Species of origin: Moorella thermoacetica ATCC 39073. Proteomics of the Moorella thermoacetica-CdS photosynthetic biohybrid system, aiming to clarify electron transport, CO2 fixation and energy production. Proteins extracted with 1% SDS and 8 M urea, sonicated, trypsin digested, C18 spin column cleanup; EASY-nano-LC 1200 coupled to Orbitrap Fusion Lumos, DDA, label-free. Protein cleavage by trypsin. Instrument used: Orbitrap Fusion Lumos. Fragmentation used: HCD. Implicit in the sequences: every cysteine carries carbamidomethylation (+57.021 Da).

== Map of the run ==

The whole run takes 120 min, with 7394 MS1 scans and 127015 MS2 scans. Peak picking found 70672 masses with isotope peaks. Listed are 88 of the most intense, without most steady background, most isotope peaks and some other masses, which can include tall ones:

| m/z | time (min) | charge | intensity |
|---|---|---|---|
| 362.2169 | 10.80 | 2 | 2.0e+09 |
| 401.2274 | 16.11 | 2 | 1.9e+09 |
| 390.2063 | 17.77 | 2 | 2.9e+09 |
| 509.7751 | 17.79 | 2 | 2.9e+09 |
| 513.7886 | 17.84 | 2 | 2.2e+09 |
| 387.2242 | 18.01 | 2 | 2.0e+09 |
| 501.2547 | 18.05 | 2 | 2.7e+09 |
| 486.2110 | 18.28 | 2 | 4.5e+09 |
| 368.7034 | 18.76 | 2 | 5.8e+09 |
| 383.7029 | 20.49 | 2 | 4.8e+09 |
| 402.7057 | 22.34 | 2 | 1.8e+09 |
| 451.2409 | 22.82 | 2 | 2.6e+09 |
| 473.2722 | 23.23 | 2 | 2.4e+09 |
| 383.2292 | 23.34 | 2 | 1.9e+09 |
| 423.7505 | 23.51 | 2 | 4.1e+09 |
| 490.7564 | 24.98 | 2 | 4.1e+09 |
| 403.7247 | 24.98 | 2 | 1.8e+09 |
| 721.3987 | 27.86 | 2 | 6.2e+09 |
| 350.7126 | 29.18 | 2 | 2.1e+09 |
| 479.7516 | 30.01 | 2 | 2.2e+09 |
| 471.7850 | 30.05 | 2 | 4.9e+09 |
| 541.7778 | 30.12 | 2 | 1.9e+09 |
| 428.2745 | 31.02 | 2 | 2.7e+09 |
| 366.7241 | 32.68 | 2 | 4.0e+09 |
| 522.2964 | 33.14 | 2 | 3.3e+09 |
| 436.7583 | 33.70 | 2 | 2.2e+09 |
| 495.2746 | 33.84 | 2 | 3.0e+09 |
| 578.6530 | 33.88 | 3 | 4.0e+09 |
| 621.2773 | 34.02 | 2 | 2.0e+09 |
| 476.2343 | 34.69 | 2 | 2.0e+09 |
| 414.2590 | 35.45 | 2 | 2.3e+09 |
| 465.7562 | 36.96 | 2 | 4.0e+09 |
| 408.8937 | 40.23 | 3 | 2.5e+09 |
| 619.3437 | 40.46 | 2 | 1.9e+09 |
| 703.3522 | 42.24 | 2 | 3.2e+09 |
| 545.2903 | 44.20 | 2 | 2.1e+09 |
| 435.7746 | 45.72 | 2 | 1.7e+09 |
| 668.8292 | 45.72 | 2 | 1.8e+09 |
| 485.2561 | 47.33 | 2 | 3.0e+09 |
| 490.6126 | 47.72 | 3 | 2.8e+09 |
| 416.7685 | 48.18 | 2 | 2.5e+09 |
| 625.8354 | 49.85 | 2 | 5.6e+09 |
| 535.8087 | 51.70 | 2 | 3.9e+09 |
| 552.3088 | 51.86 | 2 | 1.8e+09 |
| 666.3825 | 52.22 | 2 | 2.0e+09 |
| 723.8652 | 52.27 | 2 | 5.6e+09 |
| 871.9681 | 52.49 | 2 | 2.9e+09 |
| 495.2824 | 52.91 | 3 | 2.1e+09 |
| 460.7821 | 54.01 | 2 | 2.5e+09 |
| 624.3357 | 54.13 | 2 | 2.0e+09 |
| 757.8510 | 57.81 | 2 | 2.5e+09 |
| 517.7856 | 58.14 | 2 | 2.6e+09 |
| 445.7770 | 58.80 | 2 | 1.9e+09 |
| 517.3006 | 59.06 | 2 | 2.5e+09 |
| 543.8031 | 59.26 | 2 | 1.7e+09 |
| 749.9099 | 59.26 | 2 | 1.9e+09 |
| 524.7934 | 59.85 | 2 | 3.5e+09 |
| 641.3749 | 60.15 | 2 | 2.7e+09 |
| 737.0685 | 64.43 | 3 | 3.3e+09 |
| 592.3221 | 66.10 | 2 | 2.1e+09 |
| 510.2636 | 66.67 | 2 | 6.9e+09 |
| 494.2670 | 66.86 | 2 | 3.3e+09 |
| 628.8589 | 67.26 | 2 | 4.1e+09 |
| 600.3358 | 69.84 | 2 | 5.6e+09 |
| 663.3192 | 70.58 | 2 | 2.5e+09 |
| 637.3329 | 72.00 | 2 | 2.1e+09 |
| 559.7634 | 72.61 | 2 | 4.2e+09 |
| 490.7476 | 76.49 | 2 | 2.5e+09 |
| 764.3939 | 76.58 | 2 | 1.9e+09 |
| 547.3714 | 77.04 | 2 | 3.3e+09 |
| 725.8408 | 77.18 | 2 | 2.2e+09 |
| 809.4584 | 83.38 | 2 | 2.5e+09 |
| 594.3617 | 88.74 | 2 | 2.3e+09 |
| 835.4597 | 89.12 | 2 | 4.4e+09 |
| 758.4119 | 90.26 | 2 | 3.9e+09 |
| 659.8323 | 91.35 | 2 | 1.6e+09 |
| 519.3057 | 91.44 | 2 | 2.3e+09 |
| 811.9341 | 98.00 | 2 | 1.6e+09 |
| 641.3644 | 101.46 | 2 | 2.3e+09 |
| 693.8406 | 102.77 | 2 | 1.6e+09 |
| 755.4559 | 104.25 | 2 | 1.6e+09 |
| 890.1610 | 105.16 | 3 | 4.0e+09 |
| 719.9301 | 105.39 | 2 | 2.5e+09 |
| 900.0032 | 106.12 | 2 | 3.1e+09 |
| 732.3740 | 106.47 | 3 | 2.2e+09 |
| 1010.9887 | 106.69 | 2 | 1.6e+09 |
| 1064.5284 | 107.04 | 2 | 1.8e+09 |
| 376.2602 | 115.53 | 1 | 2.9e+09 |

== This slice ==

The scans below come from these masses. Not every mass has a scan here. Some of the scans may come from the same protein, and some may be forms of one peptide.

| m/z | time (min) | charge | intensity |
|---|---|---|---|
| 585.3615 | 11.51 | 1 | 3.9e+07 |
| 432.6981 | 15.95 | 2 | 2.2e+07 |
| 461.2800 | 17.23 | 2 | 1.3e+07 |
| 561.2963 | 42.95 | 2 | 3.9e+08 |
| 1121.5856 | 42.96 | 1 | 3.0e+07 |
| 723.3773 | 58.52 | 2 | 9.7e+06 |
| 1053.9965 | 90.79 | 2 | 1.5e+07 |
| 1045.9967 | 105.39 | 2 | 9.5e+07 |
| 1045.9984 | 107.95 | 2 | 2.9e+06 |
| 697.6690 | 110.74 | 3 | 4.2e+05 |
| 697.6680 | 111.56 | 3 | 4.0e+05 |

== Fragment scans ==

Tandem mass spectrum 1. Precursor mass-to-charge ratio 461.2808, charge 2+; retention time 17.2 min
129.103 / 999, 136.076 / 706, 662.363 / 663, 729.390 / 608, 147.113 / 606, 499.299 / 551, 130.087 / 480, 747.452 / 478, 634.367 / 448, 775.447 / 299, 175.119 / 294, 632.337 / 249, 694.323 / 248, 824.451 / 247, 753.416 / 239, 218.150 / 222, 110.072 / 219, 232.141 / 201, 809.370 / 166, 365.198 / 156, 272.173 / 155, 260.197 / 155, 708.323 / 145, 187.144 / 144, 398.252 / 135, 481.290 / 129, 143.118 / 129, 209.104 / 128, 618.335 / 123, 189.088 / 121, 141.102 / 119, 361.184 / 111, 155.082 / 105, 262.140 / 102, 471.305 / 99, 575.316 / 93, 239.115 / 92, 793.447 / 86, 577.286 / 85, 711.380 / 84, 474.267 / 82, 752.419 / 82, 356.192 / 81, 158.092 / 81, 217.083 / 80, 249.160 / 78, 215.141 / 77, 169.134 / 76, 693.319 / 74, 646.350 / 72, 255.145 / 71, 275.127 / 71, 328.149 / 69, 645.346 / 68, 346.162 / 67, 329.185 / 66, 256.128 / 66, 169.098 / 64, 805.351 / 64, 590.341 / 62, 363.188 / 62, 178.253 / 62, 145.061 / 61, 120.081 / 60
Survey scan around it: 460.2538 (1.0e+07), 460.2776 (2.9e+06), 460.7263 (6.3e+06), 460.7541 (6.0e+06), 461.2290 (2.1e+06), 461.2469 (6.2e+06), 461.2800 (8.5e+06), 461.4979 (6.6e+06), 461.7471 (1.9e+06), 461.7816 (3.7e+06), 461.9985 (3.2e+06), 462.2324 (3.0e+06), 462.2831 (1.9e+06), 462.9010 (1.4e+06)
Suggested sequence: RIQTYLK - 0.95
From: Glutamate synthase (NADPH) GltB2 subunit (Moth_1179, Q2RJ96)
Peak annotations: 129.10 = y1-H2O | 130.09 = y1-NH3 | 136.08 = imm Y | 147.11 = y1 | 260.20 = y2 | 398.25 = b3 | 471.31 = a4 | 481.29 = b4-H2O | 499.30 = b4 | 634.37 = a5 | 662.36 = b5 | 747.45 = a6 | 775.45 = b6
Further peaks fit a co-eluting peptide: DGIAHHTGPVKPGTLEGR [z=4] - 175.12 = y1 | 232.14 = y2 | 361.18 = y3 | 474.27 = y4 | 575.32 = y5 | 632.34 = y6 | 729.39 = y7

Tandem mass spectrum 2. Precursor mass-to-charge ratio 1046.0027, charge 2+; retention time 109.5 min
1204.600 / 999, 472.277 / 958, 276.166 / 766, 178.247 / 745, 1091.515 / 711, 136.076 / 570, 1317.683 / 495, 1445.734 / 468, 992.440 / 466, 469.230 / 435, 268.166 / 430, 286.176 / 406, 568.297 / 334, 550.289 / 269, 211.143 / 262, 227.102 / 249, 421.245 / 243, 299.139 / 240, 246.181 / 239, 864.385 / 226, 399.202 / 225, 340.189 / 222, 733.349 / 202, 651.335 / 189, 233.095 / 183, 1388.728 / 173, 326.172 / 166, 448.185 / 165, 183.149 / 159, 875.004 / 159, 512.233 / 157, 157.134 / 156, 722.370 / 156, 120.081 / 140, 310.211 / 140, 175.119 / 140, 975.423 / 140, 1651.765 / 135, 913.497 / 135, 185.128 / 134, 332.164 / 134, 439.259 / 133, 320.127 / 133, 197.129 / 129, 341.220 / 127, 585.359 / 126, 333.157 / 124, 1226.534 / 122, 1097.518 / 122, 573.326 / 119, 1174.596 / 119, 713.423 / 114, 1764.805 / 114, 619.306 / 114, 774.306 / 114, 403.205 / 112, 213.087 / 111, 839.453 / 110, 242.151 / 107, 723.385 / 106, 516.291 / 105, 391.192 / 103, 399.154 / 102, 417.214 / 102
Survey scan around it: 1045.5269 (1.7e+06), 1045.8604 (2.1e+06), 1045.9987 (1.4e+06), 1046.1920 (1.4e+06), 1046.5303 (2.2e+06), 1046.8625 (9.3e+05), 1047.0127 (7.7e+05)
Suggested sequence: YYDGFGAIIVQMNVEDTR - 0.99
From: Glutamate synthase (NADPH) GltB2 subunit (Moth_1179, Q2RJ96)
Peak annotations: 120.08 = imm F | 136.08 = imm Y | 175.12 = y1 | 242.15 = int. GAI | 276.17 = y2 | 299.14 = a2 | 320.13 = int. DGF | 333.16 = int. GFGA | 341.22 = int. IVQ | 391.19 = y3 | 619.31 = y5 | 723.39 = y13++ | 733.35 = y6 | 774.31 = b7 | 864.39 = y7 | 975.42 = y8-NH3 | 992.44 = y8 | 1091.52 = y9 | 1204.60 = y10 | 1317.68 = y11 | 1388.73 = y12 | 1445.73 = y13
Further peaks fit a co-eluting peptide: ALTMVPLEEVTAVEEANYNFAEQLPEVK [z=3] - 185.13 = b2 | 246.18 = y2 | 286.18 = b3 | 417.21 = b4 | 472.28 = y4 | 585.36 = y5 | 713.42 = y6 | 913.50 = y8

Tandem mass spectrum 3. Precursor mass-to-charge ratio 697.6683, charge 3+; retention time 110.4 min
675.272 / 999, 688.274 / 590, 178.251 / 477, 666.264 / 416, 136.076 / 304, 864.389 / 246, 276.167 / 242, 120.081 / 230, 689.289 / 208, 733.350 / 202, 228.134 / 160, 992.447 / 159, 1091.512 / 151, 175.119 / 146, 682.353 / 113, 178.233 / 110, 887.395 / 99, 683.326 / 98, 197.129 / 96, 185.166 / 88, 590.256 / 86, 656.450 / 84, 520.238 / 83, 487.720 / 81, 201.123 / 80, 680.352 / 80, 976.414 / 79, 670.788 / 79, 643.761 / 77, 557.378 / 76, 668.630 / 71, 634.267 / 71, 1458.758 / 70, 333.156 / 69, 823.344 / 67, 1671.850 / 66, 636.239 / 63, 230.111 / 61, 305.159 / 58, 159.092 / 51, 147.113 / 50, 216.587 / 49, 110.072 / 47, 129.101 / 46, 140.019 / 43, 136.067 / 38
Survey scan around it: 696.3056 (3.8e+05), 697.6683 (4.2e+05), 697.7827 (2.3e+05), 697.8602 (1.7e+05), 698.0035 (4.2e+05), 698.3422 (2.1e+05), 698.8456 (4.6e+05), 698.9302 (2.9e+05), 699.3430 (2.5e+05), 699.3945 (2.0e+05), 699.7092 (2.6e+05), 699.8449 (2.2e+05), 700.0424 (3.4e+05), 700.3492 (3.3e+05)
The same neutral mass as scan 2, at another charge. Shared peaks include that scan's y1, y2, y6, y7, y8 and y9.
Suggested sequence: YYDGFGAIIVQMNVEDTR - 0.90
From: Glutamate synthase (NADPH) GltB2 subunit (Moth_1179, Q2RJ96)
Peak annotations: 120.08 = imm F | 136.08 = imm Y | 175.12 = y1 | 276.17 = y2 | 333.16 = int. GFGA | 487.72 = y8-H2O++ | 520.24 = y4 | 733.35 = y6 | 864.39 = y7 | 887.40 = b8 | 992.45 = y8 | 1091.51 = y9

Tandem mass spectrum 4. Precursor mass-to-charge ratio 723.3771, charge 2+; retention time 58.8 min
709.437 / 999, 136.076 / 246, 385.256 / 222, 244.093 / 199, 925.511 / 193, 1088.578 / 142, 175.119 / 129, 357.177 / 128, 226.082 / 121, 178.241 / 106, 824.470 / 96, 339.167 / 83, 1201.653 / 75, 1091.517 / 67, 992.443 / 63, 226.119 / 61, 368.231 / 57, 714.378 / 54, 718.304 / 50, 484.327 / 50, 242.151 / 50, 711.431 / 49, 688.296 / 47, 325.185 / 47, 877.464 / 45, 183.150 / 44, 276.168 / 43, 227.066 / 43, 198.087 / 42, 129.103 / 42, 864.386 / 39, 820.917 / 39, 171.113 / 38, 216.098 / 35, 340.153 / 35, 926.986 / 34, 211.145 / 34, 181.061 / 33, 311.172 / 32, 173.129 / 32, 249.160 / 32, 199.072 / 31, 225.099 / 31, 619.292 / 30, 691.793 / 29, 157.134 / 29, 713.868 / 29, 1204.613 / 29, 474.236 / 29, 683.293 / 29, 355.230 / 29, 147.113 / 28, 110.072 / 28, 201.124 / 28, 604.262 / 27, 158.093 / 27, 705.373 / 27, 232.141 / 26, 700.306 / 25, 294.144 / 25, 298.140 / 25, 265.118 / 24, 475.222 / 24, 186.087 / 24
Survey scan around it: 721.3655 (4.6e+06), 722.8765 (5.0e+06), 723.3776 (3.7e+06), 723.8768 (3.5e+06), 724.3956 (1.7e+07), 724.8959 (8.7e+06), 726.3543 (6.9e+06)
Compared with scan 3, this peptide measures about 645.24 Da lighter. Recurring here: that scan's y1, y2, y7, y8 and y9. Shifted by that mass: that scan's b8 to 242.15 (b3 here).
Suggested sequence: GAIIVQMNVEDTR - 0.80 / something else - 0.20
From: Glutamate synthase (NADPH) GltB2 subunit (Moth_1179, Q2RJ96), if the peptide is right
Peak annotations: 158.09 = y1-NH3 | 175.12 = y1 | 242.15 = b3 | 276.17 = y2 | 355.23 = b4 | 619.29 = y5 | 714.38 = prec-H2O++ | 864.39 = y7 | 992.44 = y8 | 1091.52 = y9 | 1204.61 = y10

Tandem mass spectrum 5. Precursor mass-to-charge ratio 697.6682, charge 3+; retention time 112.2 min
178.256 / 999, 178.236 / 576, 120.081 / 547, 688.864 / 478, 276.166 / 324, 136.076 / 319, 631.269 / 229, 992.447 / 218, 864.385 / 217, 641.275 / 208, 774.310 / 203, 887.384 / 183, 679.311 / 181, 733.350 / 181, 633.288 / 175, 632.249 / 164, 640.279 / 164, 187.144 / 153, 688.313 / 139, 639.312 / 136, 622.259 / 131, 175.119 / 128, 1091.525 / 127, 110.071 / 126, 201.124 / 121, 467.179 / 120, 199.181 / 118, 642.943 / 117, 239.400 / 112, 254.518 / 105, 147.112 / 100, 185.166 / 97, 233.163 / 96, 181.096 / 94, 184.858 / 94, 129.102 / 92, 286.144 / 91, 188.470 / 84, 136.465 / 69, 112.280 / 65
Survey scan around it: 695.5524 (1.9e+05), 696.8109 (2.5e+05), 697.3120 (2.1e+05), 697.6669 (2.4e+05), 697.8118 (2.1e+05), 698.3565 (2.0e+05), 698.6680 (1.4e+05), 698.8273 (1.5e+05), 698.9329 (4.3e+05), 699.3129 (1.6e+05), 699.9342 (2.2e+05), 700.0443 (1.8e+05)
The same precursor as scan 3, but 2 min later. Shared peaks include that scan's b8, y1, y2, y6, y7, y8 and y9.
Suggested sequence: YYDGFGAIIVQMNVEDTR - 0.90
From: Glutamate synthase (NADPH) GltB2 subunit (Moth_1179, Q2RJ96)
Peak annotations: 120.08 = imm F | 136.08 = imm Y | 175.12 = y1 | 276.17 = y2 | 733.35 = y6 | 774.31 = b7 | 864.39 = y7 | 887.38 = b8 | 992.45 = y8 | 1091.53 = y9

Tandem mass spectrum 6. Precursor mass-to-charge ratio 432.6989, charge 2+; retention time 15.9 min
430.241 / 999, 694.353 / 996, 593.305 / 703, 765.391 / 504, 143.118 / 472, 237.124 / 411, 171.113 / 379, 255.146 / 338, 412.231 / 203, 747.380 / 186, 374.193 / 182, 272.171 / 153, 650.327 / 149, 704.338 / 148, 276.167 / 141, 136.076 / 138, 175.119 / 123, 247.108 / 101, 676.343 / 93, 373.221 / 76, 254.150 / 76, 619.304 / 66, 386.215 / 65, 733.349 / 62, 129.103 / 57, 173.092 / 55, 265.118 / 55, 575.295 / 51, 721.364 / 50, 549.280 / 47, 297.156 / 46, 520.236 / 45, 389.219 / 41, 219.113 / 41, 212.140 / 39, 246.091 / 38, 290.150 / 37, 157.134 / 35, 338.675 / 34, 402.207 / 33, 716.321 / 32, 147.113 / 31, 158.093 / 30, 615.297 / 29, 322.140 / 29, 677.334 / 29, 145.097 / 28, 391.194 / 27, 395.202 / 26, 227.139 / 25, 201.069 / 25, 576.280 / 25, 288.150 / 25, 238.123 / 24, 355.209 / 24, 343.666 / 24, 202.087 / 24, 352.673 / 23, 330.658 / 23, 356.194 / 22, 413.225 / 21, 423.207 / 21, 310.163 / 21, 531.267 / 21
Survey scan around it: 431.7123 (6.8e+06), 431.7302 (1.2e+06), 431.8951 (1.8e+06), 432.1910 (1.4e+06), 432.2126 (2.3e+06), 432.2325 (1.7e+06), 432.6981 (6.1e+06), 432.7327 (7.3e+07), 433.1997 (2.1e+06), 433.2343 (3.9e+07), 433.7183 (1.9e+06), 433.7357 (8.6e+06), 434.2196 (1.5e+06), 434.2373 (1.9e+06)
Relative to scan 5, this peptide measures about 1226.60 Da lighter. Shared peaks include that scan's y1, y2 and y6.
Suggested sequence: MNVEDTR - 0.90
From: Glutamate synthase (NADPH) GltB2 subunit (Moth_1179, Q2RJ96)
Peak annotations: 158.09 = y1-NH3 | 175.12 = y1 | 246.09 = b2 | 276.17 = y2 | 391.19 = y3 | 520.24 = y4 | 619.30 = y5 | 716.32 = y6-NH3 | 733.35 = y6

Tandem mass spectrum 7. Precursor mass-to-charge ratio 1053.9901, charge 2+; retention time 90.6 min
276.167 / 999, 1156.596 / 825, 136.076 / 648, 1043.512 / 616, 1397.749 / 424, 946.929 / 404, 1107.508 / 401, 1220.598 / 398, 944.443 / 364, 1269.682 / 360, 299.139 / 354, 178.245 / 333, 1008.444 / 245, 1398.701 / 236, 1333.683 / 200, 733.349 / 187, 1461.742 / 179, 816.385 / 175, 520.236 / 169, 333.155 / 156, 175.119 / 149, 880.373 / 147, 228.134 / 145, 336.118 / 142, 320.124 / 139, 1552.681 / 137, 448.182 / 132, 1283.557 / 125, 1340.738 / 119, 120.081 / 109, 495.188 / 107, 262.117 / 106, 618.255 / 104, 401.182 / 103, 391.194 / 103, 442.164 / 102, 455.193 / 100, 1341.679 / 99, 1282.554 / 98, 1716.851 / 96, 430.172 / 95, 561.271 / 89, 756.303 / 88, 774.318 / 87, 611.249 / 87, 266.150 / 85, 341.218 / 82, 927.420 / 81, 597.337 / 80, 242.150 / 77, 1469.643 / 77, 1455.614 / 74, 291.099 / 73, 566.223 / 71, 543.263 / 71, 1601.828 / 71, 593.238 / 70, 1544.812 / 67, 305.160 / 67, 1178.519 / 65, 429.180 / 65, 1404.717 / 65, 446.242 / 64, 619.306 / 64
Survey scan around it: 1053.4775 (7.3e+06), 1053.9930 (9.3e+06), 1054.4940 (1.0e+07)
Relative to scan 2, the neutral mass is about 15.97 Da heavier. Recurring here: that scan's b7, y1, y2, y3, y5 and y6. Moved by the same mass: that scan's y7 to 880.37, y9 to 1107.51, y10 to 1220.60, y11 to 1333.68, y12 to 1404.72.
Suggested sequence: YYDGFGAIIVQM[Oxidation]NVEDTR - 0.99
From: Glutamate synthase (NADPH) GltB2 subunit (Moth_1179, Q2RJ96)
Peak annotations: 120.08 = imm F | 136.08 = imm Y | 175.12 = y1 | 242.15 = int. GAI | 262.12 = int. GFG | 276.17 = y2 | 299.14 = a2 | 320.12 = int. DGF | 333.16 = int. GFGA | 336.12 = int. YDG | 341.22 = int. IVQ | 391.19 = y3 | 442.16 = b3 | 520.24 = y4 | 619.31 = y5 | 733.35 = y6 | 756.30 = b7-H2O | 774.32 = b7 | 816.39 = y7-CH4SO | 880.37 = y7 | 944.44 = y8-CH4SO | 1008.44 = y8 | 1043.51 = y9-CH4SO | 1107.51 = y9 | 1156.60 = y10-CH4SO | 1220.60 = y10 | 1269.68 = y11-CH4SO | 1333.68 = y11 | 1397.75 = y13-CH4SO | 1404.72 = y12 | 1461.74 = y13 | 1544.81 = y14-CH4SO | 1601.83 = y15-CH4SO | 1716.85 = y16-CH4SO

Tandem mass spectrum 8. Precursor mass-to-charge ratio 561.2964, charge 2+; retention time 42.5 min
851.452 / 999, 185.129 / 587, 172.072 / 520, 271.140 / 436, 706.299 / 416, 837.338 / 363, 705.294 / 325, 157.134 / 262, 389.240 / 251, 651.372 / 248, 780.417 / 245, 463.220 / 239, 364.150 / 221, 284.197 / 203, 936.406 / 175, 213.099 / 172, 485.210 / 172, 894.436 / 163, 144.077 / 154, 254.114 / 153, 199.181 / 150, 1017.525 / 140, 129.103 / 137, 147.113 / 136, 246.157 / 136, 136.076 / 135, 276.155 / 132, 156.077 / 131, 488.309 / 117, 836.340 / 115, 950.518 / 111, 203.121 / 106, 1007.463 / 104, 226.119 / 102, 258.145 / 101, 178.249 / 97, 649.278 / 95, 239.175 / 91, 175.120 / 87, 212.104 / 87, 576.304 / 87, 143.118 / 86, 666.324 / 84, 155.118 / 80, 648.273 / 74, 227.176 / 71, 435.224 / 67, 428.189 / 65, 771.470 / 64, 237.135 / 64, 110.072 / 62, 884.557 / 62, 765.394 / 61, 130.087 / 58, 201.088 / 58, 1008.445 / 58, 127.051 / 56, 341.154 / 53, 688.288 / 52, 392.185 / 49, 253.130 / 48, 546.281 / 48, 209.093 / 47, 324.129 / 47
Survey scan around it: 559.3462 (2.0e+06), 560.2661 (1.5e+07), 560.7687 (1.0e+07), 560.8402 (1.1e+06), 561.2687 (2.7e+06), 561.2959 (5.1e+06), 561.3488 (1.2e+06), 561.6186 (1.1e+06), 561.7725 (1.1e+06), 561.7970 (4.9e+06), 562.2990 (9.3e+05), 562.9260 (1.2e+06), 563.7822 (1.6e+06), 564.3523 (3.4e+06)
Suggested sequence: NGVAEYVIEK - 0.99
From: Glutamate synthase (NADPH) GltB2 subunit (Moth_1179, Q2RJ96)
Peak annotations: 129.10 = y1-H2O | 130.09 = y1-NH3 | 136.08 = imm Y | 144.08 = a2 | 147.11 = y1 | 172.07 = b2 | 253.13 = b3-H2O | 254.11 = b3-NH3 | 258.15 = y2-H2O | 271.14 = b3 | 276.16 = y2 | 364.15 = int. AEY | 389.24 = y3 | 392.19 = int. EYV | 463.22 = int. VAEY | 488.31 = y4 | 651.37 = y5 | 780.42 = y6 | 851.45 = y7 | 950.52 = y8

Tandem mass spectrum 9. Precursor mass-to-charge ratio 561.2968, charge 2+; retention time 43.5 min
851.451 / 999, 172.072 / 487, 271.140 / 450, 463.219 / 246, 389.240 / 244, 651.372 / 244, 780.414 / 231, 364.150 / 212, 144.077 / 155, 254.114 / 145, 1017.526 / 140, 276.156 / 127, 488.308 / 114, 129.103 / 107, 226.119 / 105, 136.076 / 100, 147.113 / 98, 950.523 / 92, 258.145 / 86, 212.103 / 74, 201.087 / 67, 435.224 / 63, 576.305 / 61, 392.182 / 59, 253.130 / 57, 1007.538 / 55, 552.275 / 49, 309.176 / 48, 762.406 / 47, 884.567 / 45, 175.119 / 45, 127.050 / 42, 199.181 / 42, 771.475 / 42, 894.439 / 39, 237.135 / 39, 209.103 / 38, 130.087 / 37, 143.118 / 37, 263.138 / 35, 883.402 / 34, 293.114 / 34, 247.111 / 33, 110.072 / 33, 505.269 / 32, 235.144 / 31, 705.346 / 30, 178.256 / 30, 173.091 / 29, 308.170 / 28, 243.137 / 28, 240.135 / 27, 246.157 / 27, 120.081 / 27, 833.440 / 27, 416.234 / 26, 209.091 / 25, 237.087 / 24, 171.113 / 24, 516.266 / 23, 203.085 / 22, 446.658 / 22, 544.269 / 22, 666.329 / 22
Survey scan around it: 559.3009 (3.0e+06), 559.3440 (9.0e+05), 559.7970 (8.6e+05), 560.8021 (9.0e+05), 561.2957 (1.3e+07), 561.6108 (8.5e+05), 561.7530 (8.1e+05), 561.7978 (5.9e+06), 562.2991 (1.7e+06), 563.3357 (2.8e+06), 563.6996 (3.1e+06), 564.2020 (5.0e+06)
The same precursor as scan 8. Recurring here: scan 8's y1, y2, y3, y4, y5, y6, y7 and y8.
Suggested sequence: NGVAEYVIEK - 0.99
From: Glutamate synthase (NADPH) GltB2 subunit (Moth_1179, Q2RJ96)
Peak annotations: 129.10 = y1-H2O | 130.09 = y1-NH3 | 136.08 = imm Y | 143.12 = int. VA-CO | 144.08 = a2 | 147.11 = y1 | 171.11 = int. VA | 172.07 = b2 | 173.09 = int. AE-CO | 201.09 = int. AE | 235.14 = int. YV-CO | 253.13 = b3-H2O | 254.11 = b3-NH3 | 258.15 = y2-H2O | 263.14 = int. YV | 271.14 = b3 | 276.16 = y2 | 293.11 = int. EY | 364.15 = int. AEY | 389.24 = y3 | 392.18 = int. EYV | 463.22 = int. VAEY | 488.31 = y4 | 505.27 = int. EYVI | 651.37 = y5 | 762.41 = y6-H2O | 780.41 = y6 | 833.44 = y7-H2O | 851.45 = y7 | 950.52 = y8 | 1007.54 = y9

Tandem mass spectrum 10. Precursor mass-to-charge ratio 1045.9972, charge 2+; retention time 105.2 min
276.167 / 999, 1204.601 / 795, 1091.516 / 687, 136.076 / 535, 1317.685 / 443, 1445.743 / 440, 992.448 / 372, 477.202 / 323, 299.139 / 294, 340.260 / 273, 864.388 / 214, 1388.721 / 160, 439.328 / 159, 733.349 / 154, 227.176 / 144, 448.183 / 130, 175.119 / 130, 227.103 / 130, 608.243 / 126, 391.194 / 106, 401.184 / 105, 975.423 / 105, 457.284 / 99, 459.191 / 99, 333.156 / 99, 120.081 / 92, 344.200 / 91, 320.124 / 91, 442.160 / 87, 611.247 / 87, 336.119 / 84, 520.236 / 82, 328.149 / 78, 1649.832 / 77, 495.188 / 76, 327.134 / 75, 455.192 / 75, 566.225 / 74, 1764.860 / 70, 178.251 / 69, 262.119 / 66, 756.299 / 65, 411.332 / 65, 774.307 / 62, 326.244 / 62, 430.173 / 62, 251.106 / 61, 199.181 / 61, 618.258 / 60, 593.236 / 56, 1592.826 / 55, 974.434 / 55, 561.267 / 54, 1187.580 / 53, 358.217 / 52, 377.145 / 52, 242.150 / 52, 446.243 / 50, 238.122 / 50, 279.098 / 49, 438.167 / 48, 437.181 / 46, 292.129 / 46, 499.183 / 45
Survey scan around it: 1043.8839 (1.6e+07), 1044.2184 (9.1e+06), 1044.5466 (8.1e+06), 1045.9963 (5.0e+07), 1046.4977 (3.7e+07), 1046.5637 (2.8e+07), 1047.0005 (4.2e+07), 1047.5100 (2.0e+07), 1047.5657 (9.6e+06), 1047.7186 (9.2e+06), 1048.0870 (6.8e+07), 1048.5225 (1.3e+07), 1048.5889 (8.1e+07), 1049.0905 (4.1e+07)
Same neutral mass as scan 5, in a different charge state, but 7 min earlier. Shared peaks include that scan's b7, y1, y2, y6, y7, y8 and y9.
Suggested sequence: YYDGFGAIIVQMNVEDTR - 0.99
From: Glutamate synthase (NADPH) GltB2 subunit (Moth_1179, Q2RJ96)
Peak annotations: 120.08 = imm F | 136.08 = imm Y | 175.12 = y1 | 199.18 = int. II-CO | 227.18 = int. II | 242.15 = int. GAI | 262.12 = int. GFG | 276.17 = y2 | 279.10 = int. YD | 299.14 = a2 | 320.12 = int. DGF | 326.24 = int. IIV | 327.13 = b2 | 333.16 = int. GFGA | 336.12 = int. YDG | 377.15 = int. DGFG | 391.19 = y3 | 442.16 = b3 | 499.18 = b4 | 520.24 = y4 | 733.35 = y6 | 756.30 = b7-H2O | 774.31 = b7 | 864.39 = y7 | 974.43 = y8-H2O | 975.42 = y8-NH3 | 992.45 = y8 | 1091.52 = y9 | 1187.58 = y10-NH3 | 1204.60 = y10 | 1317.69 = y11 | 1388.72 = y12 | 1445.74 = y13 | 1592.83 = y14 | 1649.83 = y15 | 1764.86 = y16

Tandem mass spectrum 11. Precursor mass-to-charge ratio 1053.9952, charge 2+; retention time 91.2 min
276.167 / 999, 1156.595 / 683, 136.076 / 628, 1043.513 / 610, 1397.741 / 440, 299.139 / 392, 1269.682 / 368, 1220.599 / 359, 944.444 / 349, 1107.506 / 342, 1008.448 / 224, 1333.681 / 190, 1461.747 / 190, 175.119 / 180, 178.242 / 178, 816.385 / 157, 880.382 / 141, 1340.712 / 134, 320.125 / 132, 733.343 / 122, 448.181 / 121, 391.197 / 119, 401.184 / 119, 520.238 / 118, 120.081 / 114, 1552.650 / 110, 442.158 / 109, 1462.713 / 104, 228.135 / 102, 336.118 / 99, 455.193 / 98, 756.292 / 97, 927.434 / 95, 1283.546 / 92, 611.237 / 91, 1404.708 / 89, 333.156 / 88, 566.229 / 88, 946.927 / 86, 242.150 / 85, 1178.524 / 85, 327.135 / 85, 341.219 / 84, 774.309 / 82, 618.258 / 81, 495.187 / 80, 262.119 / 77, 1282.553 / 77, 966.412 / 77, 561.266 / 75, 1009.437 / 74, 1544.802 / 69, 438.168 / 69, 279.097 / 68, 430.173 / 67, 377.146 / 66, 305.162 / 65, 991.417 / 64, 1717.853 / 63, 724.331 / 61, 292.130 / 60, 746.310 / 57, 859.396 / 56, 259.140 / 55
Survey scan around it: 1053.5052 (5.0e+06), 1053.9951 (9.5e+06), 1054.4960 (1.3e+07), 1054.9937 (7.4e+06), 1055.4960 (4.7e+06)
Same precursor as scan 7. Recurring here: that scan's y6, y7, y8, y9, y10, y11, y12 and y13.
Suggested sequence: YYDGFGAIIVQM[Oxidation]NVEDTR - 0.99
From: Glutamate synthase (NADPH) GltB2 subunit (Moth_1179, Q2RJ96)
Peak annotations: 120.08 = imm F | 136.08 = imm Y | 175.12 = y1 | 228.14 = int. VQ | 242.15 = int. GAI | 259.14 = y2-NH3 | 262.12 = int. GFG | 276.17 = y2 | 279.10 = int. YD | 299.14 = a2 | 320.13 = int. DGF | 327.14 = b2 | 333.16 = int. GFGA | 336.12 = int. YDG | 341.22 = int. IVQ | 377.15 = int. DGFG | 391.20 = y3 | 442.16 = b3 | 520.24 = y4 | 733.34 = y6 | 746.31 = a7 | 756.29 = b7-H2O | 774.31 = b7 | 816.39 = y7-CH4SO | 880.38 = y7 | 944.44 = y8-CH4SO | 991.42 = y8-NH3 | 1008.45 = y8 | 1043.51 = y9-CH4SO | 1107.51 = y9 | 1156.60 = y10-CH4SO | 1220.60 = y10 | 1269.68 = y11-CH4SO | 1333.68 = y11 | 1340.71 = y12-CH4SO | 1397.74 = y13-CH4SO | 1404.71 = y12 | 1461.75 = y13 | 1544.80 = y14-CH4SO

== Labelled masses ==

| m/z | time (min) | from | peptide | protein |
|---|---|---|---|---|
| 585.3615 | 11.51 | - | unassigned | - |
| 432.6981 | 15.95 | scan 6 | MNVEDTR | Glutamate synthase (NADPH) GltB2 subunit (Q2RJ96) |
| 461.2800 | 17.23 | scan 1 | RIQTYLK | Glutamate synthase (NADPH) GltB2 subunit (Q2RJ96) |
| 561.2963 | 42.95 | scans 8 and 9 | NGVAEYVIEK | Glutamate synthase (NADPH) GltB2 subunit (Q2RJ96) |
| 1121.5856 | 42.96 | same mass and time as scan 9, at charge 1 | NGVAEYVIEK | Glutamate synthase (NADPH) GltB2 subunit (Q2RJ96) |
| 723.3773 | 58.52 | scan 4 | GAIIVQMNVEDTR (uncertain) | Glutamate synthase (NADPH) GltB2 subunit (Q2RJ96), if the peptide is right |
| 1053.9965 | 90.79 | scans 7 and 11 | YYDGFGAIIVQM[Oxidation]NVEDTR | Glutamate synthase (NADPH) GltB2 subunit (Q2RJ96) |
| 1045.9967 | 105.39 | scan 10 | YYDGFGAIIVQMNVEDTR | Glutamate synthase (NADPH) GltB2 subunit (Q2RJ96) |
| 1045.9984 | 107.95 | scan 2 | YYDGFGAIIVQMNVEDTR | Glutamate synthase (NADPH) GltB2 subunit (Q2RJ96) |
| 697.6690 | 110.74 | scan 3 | YYDGFGAIIVQMNVEDTR | Glutamate synthase (NADPH) GltB2 subunit (Q2RJ96) |
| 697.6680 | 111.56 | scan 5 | YYDGFGAIIVQMNVEDTR | Glutamate synthase (NADPH) GltB2 subunit (Q2RJ96) |

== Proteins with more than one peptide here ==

- Scans 1, 2, 3, 5, 6, 7, 8, 9, 10 and 11: 4 peptides of Glutamate synthase (NADPH) GltB2 subunit (Moth_1179, Q2RJ96). These scans cover residues 178-212 of its 546 residues. Scan 4 may belong here too.